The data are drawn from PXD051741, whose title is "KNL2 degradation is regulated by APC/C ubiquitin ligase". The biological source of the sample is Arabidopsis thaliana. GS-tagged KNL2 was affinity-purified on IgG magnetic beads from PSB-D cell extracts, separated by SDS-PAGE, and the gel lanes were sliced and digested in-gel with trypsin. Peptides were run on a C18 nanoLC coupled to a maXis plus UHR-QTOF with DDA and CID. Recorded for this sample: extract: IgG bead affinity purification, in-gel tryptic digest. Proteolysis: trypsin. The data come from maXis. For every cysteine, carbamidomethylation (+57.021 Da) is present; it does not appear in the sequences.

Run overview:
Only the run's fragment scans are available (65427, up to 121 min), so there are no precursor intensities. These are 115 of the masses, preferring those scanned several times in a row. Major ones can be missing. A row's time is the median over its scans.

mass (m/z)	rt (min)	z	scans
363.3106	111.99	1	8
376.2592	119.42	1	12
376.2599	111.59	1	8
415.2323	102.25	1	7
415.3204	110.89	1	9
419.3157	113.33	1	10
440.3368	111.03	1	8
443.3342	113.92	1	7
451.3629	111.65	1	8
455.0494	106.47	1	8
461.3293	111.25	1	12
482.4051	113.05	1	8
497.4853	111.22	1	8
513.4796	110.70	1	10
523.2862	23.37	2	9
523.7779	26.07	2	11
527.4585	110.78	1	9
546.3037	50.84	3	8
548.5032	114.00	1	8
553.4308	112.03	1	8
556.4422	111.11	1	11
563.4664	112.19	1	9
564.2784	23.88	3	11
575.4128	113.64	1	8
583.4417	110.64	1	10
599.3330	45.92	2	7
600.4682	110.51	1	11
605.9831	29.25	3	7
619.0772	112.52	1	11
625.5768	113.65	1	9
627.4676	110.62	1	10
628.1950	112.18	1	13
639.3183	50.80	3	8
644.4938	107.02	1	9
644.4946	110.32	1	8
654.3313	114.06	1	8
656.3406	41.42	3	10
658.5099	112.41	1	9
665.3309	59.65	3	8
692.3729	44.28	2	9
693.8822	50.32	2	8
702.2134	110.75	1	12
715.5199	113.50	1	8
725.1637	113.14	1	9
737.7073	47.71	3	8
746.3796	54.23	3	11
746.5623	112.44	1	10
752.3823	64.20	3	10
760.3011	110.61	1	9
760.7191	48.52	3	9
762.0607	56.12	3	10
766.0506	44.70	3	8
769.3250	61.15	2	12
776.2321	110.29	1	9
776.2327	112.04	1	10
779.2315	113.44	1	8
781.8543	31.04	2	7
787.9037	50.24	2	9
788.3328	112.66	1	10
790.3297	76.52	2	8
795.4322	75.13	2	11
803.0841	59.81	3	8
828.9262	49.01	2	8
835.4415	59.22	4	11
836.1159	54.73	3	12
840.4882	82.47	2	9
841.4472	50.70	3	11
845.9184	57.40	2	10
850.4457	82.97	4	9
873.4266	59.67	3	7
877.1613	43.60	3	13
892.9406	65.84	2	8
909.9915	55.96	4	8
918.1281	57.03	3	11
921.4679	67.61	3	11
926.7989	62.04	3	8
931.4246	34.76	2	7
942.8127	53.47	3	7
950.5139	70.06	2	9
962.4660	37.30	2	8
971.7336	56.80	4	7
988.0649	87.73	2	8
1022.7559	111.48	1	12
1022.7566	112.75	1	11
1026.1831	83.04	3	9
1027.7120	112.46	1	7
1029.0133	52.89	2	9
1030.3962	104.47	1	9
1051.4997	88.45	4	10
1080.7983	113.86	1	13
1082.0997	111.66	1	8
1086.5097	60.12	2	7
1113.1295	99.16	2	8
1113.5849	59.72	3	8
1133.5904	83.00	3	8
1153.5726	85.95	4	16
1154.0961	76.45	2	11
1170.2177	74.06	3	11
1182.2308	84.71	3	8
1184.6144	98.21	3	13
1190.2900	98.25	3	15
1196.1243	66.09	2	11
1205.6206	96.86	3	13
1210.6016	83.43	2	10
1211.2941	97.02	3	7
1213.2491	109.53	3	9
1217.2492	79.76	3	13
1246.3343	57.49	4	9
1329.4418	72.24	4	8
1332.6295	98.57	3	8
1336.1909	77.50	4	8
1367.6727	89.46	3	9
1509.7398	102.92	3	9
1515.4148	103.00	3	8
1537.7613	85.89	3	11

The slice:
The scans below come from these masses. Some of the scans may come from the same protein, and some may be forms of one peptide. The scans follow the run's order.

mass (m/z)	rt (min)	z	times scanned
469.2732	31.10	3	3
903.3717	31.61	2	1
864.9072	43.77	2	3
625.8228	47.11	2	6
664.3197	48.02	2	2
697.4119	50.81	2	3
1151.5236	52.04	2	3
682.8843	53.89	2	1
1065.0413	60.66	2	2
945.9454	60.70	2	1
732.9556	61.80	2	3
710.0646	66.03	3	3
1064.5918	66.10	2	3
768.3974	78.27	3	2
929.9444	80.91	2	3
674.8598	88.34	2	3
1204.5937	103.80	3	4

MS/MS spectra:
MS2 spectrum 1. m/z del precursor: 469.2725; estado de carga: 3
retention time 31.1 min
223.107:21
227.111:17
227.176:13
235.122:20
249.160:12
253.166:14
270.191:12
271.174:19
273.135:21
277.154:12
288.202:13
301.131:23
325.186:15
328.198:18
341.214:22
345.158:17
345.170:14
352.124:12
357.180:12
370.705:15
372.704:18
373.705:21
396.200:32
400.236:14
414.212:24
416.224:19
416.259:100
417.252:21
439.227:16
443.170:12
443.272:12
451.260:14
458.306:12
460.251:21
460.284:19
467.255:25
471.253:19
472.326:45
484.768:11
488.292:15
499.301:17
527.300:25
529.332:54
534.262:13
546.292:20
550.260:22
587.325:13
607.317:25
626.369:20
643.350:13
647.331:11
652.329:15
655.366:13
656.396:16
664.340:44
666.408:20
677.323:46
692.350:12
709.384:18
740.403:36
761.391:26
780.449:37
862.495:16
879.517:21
Sequences that fit:
1. HYLIVNHIGALR - 0.99
Fragment assignments:
288.202  y2
416.259  y4
666.408  y6
780.449  y7
879.517  y8
301.131  b2
414.212  b3
527.300  b4
626.369  b5
740.403  b6
370.705  b6(2+)
270.191  y2-H2O
271.174  y2-NH3
862.495  y8-NH3
488.292  y9-NH3(2+)
396.200  b3-H2O
273.135  a2
499.301  a4

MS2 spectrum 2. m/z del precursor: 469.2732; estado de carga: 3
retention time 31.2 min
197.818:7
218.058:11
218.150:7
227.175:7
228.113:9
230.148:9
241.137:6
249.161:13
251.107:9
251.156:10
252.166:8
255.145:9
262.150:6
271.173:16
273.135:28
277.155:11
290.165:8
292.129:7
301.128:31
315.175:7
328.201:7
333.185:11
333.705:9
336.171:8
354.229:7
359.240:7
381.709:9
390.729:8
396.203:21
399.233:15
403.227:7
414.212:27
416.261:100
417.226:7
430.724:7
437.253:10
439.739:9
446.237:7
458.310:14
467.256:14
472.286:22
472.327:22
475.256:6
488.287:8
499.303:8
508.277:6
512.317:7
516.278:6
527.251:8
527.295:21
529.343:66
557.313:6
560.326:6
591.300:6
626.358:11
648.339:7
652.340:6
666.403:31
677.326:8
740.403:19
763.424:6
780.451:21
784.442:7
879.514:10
The same precursor as scan 1 and at about the same time. Recurring here: that scan's b3, b4, b5, b6, y4, y6, y7 and y8.
Sequences that fit:
1. HYLIVNHIGALR - 0.99
Fragment assignments:
359.240  y3
416.261  y4
529.343  y5
666.403  y6
333.705  y6(2+)
780.451  y7
390.729  y7(2+)
879.514  y8
301.128  b2
414.212  b3
527.295  b4
626.358  b5
740.403  b6
271.173  y2-NH3
399.233  y4-NH3
512.317  y5-NH3
763.424  y7-NH3
488.287  y9-NH3(2+)
396.203  b3-H2O
255.145  b4-H2O(2+)
430.724  b7-NH3(2+)
273.135  a2
499.303  a4
227.175  LI internal
249.161  YL-CO internal
277.155  YL internal

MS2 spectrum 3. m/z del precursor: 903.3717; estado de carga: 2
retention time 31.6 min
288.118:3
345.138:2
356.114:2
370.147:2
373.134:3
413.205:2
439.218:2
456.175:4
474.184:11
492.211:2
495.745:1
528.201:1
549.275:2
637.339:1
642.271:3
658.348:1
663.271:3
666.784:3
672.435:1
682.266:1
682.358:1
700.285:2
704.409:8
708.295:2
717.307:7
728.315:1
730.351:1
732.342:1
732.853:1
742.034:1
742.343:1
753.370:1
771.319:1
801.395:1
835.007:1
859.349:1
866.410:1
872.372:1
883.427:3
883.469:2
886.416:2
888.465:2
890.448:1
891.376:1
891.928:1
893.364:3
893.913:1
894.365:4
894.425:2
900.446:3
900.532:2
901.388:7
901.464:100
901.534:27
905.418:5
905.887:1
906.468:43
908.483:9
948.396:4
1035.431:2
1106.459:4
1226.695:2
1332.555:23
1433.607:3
Sequences that fit:
1. DAGETPEASGSYSDYEK - 0.90
Fragment assignments:
439.218  y3
891.376  y7
948.396  y8
1035.431  y9
1106.459  y10
1332.555  y12
666.784  y12(2+)
1433.607  y13
717.307  y13(2+)
373.134  b4
474.184  b5
700.285  b7
771.319  b8
708.295  y13-H2O(2+)
456.175  b5-H2O
682.266  b7-H2O
345.138  a4
894.365  prec-H2O(2+)
288.118  GET internal

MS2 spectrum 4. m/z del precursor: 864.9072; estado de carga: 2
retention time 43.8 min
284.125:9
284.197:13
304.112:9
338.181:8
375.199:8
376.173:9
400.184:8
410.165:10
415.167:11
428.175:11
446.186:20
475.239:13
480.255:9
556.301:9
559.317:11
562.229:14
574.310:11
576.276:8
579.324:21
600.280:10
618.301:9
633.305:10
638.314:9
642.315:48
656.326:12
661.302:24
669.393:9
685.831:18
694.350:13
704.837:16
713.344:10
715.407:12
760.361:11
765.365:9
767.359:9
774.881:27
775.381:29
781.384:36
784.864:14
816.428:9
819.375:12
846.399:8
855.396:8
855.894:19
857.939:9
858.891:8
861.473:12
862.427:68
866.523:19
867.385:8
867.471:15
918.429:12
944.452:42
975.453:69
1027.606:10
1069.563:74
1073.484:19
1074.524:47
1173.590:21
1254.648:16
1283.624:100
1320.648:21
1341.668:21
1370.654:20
Sequences that fit:
1. AATDSPIEYSDVAAYR - 0.99
Fragment assignments:
338.181  y2
480.255  y4
579.324  y5
694.350  y6
781.384  y7
944.452  y8
1073.484  y9
1283.624  y11
642.315  y11(2+)
1370.654  y12
685.831  y12(2+)
446.186  b5
656.326  b7
633.305  y11-H2O(2+)
784.864  y14-H2O(2+)
428.175  b5-H2O
638.314  b7-H2O
767.359  b8-H2O
855.894  prec-H2O(2+)
304.112  TDS internal

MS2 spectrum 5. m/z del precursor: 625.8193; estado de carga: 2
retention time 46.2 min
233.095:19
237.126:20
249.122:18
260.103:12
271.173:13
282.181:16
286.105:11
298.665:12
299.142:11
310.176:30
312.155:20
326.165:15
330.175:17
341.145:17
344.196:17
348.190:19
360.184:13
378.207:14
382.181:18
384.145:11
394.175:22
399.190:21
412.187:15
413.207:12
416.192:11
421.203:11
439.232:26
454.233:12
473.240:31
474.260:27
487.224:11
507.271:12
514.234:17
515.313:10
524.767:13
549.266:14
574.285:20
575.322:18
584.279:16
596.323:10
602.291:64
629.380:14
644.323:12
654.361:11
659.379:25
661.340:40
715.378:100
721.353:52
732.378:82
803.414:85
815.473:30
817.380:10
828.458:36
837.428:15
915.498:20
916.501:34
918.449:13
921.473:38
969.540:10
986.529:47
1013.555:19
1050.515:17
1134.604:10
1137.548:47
Sequences that fit:
1. LSESIFTYYK - 0.99
Fragment assignments:
310.176  y2
473.240  y3
574.285  y4
721.353  y5
921.473  y7
1050.515  y8
1137.548  y9
312.155  b3-H2O
399.190  b4-H2O

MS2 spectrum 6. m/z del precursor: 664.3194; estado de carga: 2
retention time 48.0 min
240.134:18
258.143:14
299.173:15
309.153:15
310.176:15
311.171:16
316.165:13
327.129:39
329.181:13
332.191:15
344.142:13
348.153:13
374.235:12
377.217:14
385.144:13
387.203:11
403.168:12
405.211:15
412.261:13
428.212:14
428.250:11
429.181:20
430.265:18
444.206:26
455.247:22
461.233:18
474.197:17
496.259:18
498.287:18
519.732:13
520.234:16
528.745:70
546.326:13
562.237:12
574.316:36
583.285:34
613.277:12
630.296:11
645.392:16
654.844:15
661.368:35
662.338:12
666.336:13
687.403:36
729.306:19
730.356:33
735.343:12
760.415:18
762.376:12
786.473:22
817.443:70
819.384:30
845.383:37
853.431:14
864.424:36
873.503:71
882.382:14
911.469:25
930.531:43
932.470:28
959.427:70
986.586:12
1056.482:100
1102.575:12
Sequences that fit:
1. ASIPNDFSWYK - 0.99
Fragment assignments:
310.176  y2
496.259  y3
583.285  y4
730.356  y5
845.383  y6
959.427  y7
1056.482  y8
528.745  y8(2+)
519.732  y8-H2O(2+)
520.234  y8-NH3(2+)
327.129  PND internal
474.197  PNDF internal

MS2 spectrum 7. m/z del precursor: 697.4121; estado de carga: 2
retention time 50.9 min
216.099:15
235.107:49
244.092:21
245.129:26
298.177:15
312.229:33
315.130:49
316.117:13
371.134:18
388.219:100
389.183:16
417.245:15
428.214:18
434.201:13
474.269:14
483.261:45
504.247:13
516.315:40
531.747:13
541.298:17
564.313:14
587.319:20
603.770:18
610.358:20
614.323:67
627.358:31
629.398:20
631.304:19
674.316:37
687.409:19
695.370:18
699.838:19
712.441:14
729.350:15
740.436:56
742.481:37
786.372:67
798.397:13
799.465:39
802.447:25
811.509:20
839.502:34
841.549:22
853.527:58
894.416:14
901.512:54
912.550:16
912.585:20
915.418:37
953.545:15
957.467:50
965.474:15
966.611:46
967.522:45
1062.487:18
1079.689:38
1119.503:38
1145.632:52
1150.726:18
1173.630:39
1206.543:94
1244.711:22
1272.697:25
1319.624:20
Sequences that fit:
1. NEALLLLTHLTR - 0.99
Fragment assignments:
627.358  y5
740.436  y6
853.527  y7
966.611  y8
1079.689  y9
1150.726  y10
244.092  b2
315.130  b3
428.214  b4
541.298  b5
610.358  b11(2+)
216.099  a2

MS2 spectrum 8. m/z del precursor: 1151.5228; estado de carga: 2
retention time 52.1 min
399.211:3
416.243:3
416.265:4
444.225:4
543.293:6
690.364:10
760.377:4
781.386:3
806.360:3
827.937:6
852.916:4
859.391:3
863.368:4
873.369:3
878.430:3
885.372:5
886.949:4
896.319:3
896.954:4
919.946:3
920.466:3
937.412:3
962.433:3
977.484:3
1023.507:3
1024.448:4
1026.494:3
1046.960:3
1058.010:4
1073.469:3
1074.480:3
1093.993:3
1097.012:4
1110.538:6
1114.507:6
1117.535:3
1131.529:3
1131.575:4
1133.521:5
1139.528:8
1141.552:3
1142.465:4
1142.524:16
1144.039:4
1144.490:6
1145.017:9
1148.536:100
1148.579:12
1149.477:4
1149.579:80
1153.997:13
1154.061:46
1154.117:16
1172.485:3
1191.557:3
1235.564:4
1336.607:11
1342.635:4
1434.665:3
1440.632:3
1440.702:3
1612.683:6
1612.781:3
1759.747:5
Sequences that fit:
1. GVVGMVFGDNQSSNEDSYIQR - 0.90
Fragment assignments:
416.265  y3
781.386  y6
1440.632  y12
1612.683  y14
1759.747  y15
1073.469  y19(2+)
444.225  b5
543.293  b6
690.364  b7
1191.557  b12
1114.507  y20-NH3(2+)
1142.524  prec-H2O(2+)

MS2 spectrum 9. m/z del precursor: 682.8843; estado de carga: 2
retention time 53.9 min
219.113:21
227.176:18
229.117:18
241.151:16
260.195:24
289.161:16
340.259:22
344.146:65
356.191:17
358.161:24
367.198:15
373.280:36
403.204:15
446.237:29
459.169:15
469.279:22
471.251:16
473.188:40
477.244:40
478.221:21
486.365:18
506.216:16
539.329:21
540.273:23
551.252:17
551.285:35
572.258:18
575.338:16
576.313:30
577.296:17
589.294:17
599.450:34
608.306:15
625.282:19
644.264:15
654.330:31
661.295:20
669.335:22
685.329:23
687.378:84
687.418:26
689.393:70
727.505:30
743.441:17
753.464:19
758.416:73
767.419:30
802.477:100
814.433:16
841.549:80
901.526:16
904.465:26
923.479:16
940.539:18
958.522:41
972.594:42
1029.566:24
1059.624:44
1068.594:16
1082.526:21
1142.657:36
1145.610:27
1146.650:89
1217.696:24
Sequences that fit:
1. FASSMNQLLLLK - 0.99
Fragment assignments:
260.195  y2
373.280  y3
486.365  y4
599.450  y5
727.505  y6
841.549  y7
972.594  y8
1059.624  y9
1146.650  y10
1217.696  y11
219.113  b2
340.259  LLL internal
356.191  NQL internal
469.279  NQLL internal

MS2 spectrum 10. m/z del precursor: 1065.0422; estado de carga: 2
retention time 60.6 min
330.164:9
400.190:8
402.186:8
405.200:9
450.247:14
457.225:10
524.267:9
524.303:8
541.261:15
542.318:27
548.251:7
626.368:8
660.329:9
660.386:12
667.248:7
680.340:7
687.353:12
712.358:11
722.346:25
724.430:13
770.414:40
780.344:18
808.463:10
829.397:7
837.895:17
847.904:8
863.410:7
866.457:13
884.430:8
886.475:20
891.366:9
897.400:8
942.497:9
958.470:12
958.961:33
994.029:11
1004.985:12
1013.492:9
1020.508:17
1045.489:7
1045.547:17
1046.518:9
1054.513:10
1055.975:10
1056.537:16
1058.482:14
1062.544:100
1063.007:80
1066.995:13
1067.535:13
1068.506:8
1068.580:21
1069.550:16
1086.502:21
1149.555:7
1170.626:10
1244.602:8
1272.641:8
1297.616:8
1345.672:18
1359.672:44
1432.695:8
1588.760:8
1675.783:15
Sequences that fit:
1. IVLESPMPSMGTPEPLFQR - 0.90
Fragment assignments:
450.247  y3
660.386  y5
886.475  y7
1359.672  y12
680.340  y12(2+)
837.895  y15(2+)
958.961  y17(2+)
542.318  b5
770.414  b7
1244.602  y11-H2O
829.397  y15-NH3(2+)
524.303  b5-H2O
1067.535  b10-H2O
1056.537  prec-NH3(2+)
330.164  LES internal

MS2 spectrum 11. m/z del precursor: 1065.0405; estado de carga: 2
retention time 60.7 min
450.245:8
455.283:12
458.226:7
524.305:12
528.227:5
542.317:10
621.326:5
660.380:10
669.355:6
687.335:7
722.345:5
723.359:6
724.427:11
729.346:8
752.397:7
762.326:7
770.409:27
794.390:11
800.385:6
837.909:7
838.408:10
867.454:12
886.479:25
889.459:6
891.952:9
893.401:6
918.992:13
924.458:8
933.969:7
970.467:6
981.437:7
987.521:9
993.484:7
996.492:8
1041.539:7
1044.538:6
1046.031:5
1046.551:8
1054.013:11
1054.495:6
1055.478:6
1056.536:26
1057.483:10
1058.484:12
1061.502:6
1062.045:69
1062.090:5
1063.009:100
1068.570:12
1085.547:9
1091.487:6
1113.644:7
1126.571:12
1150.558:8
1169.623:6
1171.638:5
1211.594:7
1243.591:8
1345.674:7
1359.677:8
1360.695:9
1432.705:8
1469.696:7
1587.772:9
The same precursor as scan 10 and at about the same time. Recurring here: scan 10's b5, b7, y3, y5, y7, y12 and y15(2+).
Sequences that fit:
1. IVLESPMPSMGTPEPLFQR - 0.99
Fragment assignments:
450.245  y3
660.380  y5
886.479  y7
987.521  y8
1044.538  y9
1359.677  y12
1587.772  y14
794.390  y14(2+)
837.909  y15(2+)
455.283  b4
542.317  b5
770.409  b7
867.454  b8
1085.547  b10
1243.591  b12
1469.696  b14
893.401  y16-H2O(2+)
524.305  b5-H2O
752.397  b7-H2O
1056.536  prec-NH3(2+)
838.408  y15(2+) iso1

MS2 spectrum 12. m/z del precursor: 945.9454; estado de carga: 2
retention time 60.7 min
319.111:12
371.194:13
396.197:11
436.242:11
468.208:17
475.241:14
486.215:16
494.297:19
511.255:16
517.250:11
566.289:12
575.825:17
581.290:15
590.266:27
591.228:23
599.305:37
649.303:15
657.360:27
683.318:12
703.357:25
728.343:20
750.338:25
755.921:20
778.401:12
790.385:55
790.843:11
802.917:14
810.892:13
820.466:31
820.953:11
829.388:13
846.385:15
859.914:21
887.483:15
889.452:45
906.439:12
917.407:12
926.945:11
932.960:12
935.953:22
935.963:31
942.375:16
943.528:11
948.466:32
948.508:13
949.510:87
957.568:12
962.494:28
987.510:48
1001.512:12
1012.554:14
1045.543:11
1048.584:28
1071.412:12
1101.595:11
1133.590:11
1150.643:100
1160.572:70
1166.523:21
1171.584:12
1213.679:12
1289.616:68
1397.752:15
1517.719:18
Sequences that fit:
1. GNM[Oxidation]YDM[Oxidation]VVEGFQLLSR - 0.90
Fragment assignments:
820.466  y7
949.510  y8
1048.584  y9
319.111  b3
942.375  b8
1071.412  b9

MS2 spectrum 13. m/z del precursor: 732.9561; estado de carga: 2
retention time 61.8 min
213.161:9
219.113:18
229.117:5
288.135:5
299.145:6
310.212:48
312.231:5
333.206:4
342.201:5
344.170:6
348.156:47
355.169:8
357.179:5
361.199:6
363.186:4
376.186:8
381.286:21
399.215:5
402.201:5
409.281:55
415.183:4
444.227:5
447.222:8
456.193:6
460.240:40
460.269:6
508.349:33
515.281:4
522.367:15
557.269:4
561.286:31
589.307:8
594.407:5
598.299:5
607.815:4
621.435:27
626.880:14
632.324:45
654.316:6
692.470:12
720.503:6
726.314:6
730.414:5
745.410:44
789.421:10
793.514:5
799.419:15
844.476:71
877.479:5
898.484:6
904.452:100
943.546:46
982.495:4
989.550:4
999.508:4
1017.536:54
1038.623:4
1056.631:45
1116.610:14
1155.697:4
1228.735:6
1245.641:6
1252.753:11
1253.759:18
Sequences that fit:
1. VLPVLVVLATPSEK - 0.99
Fragment assignments:
363.186  y3
460.240  y4
561.286  y5
632.324  y6
745.410  y7
844.476  y8
943.546  y9
1056.631  y10
1155.697  y11
1252.753  y12
626.880  y12(2+)
213.161  b2
310.212  b3
409.281  b4
522.367  b5
621.435  b6
720.503  b7
1038.623  y10-H2O
381.286  a4
312.231  VLV internal
357.179  ATPS internal
415.183  TPSE internal
508.349  PVLVV internal

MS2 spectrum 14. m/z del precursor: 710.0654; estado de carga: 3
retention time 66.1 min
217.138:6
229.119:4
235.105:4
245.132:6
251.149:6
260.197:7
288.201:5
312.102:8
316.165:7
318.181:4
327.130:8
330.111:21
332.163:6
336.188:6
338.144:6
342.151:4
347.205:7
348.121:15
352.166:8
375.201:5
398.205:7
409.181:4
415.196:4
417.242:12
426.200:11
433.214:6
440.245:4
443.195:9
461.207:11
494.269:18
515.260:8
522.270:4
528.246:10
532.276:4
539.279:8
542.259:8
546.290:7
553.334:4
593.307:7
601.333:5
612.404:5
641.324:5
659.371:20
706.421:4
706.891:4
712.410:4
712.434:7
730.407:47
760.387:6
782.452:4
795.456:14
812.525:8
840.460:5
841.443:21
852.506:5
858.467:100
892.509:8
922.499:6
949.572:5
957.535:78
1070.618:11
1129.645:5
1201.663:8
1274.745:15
Sequences that fit:
1. NDPVIPAFPDLHLSPAAILK - 0.90
Fragment assignments:
260.197  y2
612.404  y6
812.525  y8
949.572  y9
1274.745  y12
795.456  y15(2+)
327.130  b3
426.200  b4
539.279  b5
398.205  a4

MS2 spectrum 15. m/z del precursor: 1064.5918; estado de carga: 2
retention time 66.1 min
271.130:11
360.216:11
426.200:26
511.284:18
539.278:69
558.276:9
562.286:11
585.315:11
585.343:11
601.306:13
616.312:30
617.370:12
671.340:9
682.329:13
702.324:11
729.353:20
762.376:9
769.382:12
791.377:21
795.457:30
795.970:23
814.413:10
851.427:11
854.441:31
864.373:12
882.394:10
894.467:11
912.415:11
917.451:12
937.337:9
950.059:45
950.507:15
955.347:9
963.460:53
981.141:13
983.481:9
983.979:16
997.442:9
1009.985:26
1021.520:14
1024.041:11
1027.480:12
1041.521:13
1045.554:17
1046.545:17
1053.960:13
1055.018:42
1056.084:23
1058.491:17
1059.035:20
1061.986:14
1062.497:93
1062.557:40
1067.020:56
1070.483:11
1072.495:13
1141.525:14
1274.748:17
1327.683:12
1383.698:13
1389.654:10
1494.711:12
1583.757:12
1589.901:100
Same neutral mass as scan 14, in a different charge state and at about the same time. Shared peaks include scan 14's b4, b5, y12 and y15(2+).
Sequences that fit:
1. NDPVIPAFPDLHLSPAAILK - 0.60
2. something else - 0.40
Fragment assignments:
1274.748  y12
1589.901  y15
795.457  y15(2+)
950.059  y18(2+)
426.200  b4
539.278  b5
854.441  b8
511.284  a5
1056.084  prec-NH3(2+)

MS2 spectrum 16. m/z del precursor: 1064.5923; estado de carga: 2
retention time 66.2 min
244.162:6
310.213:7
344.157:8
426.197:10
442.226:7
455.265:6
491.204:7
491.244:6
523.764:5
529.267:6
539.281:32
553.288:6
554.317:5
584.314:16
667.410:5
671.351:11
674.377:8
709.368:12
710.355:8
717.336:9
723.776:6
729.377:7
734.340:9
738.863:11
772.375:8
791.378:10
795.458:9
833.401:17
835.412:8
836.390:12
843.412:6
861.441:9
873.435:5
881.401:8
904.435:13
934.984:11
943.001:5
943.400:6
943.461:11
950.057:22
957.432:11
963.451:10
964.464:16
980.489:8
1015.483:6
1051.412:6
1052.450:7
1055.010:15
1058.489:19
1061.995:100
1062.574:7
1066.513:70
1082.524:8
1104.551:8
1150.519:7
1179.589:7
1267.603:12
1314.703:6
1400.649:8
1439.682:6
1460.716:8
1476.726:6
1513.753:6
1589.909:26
The same neutral mass as scan 14, in a different charge state and at about the same time. Shared peaks include that scan's b4, b5 and y15(2+).
Sequences that fit:
1. NDPVIPAFPDLHLSPAAILK - 0.90
Fragment assignments:
1589.909  y15
795.458  y15(2+)
950.057  y18(2+)
426.197  b4
539.281  b5
1066.513  b10
1179.589  b11
934.984  b18(2+)
310.213  PVI internal
Probable co-eluting peptide: QNLSATFVNAFVNAGFGQDK [z=2] - y8 836.390, b8 861.441, y10 1082.524, y12 1267.603

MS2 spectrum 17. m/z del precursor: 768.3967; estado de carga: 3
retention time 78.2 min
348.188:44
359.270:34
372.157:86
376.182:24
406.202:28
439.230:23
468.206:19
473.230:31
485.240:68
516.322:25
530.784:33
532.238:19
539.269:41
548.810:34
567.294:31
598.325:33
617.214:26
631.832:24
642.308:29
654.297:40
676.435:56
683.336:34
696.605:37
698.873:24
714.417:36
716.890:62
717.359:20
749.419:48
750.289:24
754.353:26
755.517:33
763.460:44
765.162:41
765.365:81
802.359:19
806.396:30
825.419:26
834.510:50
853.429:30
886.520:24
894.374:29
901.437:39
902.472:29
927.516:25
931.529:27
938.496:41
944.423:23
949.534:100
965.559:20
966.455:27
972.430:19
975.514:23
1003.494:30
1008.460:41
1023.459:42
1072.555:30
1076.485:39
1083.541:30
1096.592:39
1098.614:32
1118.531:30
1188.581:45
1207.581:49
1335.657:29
Sequences that fit:
1. GNEDHPMLLSLFDASFIGLVK - 0.90
Fragment assignments:
359.270  y3
676.435  y6
763.460  y7
834.510  y8
949.534  y9
1096.592  y10
548.810  y10(2+)
894.374  b8
1207.581  b11
931.529  y9-H2O
1076.485  b10-H2O

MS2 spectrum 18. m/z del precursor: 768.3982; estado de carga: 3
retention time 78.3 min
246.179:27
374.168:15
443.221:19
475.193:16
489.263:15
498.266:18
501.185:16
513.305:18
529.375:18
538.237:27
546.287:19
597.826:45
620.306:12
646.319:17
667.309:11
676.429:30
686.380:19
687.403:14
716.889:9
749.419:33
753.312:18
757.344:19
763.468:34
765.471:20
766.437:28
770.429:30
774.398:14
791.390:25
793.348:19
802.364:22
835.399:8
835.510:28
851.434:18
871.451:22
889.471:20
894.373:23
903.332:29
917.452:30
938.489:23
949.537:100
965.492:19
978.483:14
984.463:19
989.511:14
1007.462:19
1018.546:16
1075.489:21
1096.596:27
The same precursor as scan 17 and at about the same time. Recurring here: scan 17's b8, y6, y7, y9 and y10.
Sequences that fit:
1. GNEDHPMLLSLFDASFIGLVK - 0.90
Fragment assignments:
246.179  y2
529.375  y5
676.429  y6
763.468  y7
949.537  y9
1096.596  y10
894.373  b8
1007.462  b9

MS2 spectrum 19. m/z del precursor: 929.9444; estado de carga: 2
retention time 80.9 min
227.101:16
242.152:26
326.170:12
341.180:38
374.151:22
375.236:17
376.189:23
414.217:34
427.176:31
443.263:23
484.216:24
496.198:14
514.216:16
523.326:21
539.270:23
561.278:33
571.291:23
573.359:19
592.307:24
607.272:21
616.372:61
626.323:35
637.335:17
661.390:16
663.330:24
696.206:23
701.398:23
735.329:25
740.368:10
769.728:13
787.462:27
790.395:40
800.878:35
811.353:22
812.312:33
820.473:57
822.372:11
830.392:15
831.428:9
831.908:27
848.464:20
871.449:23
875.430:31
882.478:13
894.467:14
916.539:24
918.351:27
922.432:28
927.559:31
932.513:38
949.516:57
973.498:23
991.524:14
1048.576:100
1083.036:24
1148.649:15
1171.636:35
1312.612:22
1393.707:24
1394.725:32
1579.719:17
Compared with scan 12, this peptide measures about 32.00 Da lighter. The peaks in common include scan 12's y7, y8 and y9.
Sequences that fit:
1. GNMYDMVVEGFQLLSR - 0.90
Fragment assignments:
375.236  y3
616.372  y5
820.473  y7
949.516  y8
1048.576  y9
1393.707  y12
1579.719  b14-H2O

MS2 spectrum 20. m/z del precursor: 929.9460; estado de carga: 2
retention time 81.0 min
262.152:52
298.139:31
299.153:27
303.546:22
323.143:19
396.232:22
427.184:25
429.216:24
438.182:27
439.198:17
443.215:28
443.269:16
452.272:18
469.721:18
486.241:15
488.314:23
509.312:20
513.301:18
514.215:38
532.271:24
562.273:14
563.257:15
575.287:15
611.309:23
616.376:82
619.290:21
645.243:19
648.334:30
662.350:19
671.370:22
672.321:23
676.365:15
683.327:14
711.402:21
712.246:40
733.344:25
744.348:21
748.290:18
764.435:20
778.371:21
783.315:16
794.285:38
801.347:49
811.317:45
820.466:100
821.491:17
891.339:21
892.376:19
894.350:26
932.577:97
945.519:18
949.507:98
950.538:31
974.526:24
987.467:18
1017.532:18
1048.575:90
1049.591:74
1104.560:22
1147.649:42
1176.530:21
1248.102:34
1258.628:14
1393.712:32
Same precursor as scan 19 and at about the same time. Shared peaks include that scan's y5, y7, y8, y9 and y12.
Sequences that fit:
1. GNMYDMVVEGFQLLSR - 0.99
Fragment assignments:
262.152  y2
488.314  y4
616.376  y5
820.466  y7
949.507  y8
1048.575  y9
1147.649  y10
1393.712  y12
712.246  b6
811.317  b7
794.285  b7-NH3
892.376  b8-H2O
783.315  a7

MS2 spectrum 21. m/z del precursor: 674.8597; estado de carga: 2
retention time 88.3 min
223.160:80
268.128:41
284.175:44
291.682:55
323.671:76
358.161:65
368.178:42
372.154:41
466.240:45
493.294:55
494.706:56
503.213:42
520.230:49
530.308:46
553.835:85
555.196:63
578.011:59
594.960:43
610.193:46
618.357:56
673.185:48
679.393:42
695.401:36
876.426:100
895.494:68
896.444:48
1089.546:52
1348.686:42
Sequences that fit: no peptide assigned

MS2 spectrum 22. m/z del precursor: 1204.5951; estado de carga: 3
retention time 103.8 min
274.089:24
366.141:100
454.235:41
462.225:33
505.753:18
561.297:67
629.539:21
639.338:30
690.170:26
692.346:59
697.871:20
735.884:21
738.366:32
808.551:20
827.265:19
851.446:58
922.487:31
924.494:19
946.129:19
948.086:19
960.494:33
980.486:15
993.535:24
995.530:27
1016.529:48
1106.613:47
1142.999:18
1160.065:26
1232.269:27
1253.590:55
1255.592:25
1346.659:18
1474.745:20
Sequences that fit:
1. [Acetyl]-AVPVEEAIAALSTFSLEDEQPEVQGPAVMVSAER - 0.90
Fragment assignments:
462.225  y4
561.297  y5
692.346  y6
1016.529  y10
1253.590  y23(2+)
738.366  b7
851.446  b8
922.487  b9
993.535  b10
1106.613  b11
639.338  PVEEAI internal

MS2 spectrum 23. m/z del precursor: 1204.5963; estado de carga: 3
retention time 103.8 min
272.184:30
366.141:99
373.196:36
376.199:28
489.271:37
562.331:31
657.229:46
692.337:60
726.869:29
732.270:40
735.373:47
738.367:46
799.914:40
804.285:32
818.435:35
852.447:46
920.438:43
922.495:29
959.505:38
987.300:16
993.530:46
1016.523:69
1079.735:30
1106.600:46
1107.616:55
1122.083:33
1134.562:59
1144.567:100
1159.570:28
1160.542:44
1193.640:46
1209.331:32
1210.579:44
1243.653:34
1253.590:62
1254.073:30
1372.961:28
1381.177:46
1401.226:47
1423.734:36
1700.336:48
The same precursor as scan 22 and at about the same time. Recurring here: scan 22's b7, b9, b10, b11, y6, y10 and y23(2+).
Sequences that fit:
1. [Acetyl]-AVPVEEAIAALSTFSLEDEQPEVQGPAVMVSAER - 0.90
Fragment assignments:
692.337  y6
959.505  y9
1016.523  y10
1144.567  y11
1243.653  y12
735.373  y14(2+)
1159.570  y21(2+)
1253.590  y23(2+)
1381.177  y26(2+)
1700.336  y32(2+)
738.367  b7
922.495  b9
993.530  b10
1106.600  b11
1193.640  b12
726.869  y14-NH3(2+)
1423.734  b14-H2O

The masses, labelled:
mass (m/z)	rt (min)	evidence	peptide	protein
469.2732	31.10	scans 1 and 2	HYLIVNHIGALR	PIR
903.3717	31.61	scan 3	DAGETPEASGSYSDYEK	PIR
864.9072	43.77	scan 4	AATDSPIEYSDVAAYR	PIR
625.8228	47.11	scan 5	LSESIFTYYK	PIR
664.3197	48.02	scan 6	ASIPNDFSWYK	PIR
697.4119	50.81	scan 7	NEALLLLTHLTR	GC6
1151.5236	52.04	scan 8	GVVGMVFGDNQSSNEDSYIQR	GC6
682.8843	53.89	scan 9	FASSMNQLLLLK	PIR
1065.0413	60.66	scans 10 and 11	IVLESPMPSMGTPEPLFQR	GC6
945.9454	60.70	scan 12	GNM[Oxidation]YDM[Oxidation]VVEGFQLLSR	PIR
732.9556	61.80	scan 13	VLPVLVVLATPSEK	PIR
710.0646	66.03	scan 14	NDPVIPAFPDLHLSPAAILK	PIR
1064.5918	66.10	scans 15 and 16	NDPVIPAFPDLHLSPAAILK	PIR
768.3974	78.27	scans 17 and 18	GNEDHPMLLSLFDASFIGLVK	GC6
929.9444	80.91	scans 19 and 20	GNMYDMVVEGFQLLSR	PIR
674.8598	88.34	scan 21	unlabelled	-
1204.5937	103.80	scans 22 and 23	[Acetyl]-AVPVEEAIAALSTFSLEDEQPEVQGPAVMVSAER	PIR

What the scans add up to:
- Scans 1, 2, 3, 4, 5, 6, 9, 12, 13, 14, 16, 19, 20, 22 and 23: 10 peptides of Protein PIR (PIR, Q5S2C3). These scans cover residues 2-51, 174-184, 263-276, 296-315, 350-361, 371-382, 397-412, 431-447 and 717-726 of its 1282 residues. Scan 15 may belong here too.
- Scans 7, 8, 10, 11, 17 and 18: 4 peptides of Golgin candidate 6 (GC6, B0F9L4). These scans cover residues 9-29, 186-197, 479-497 and 656-676 of its 914 residues.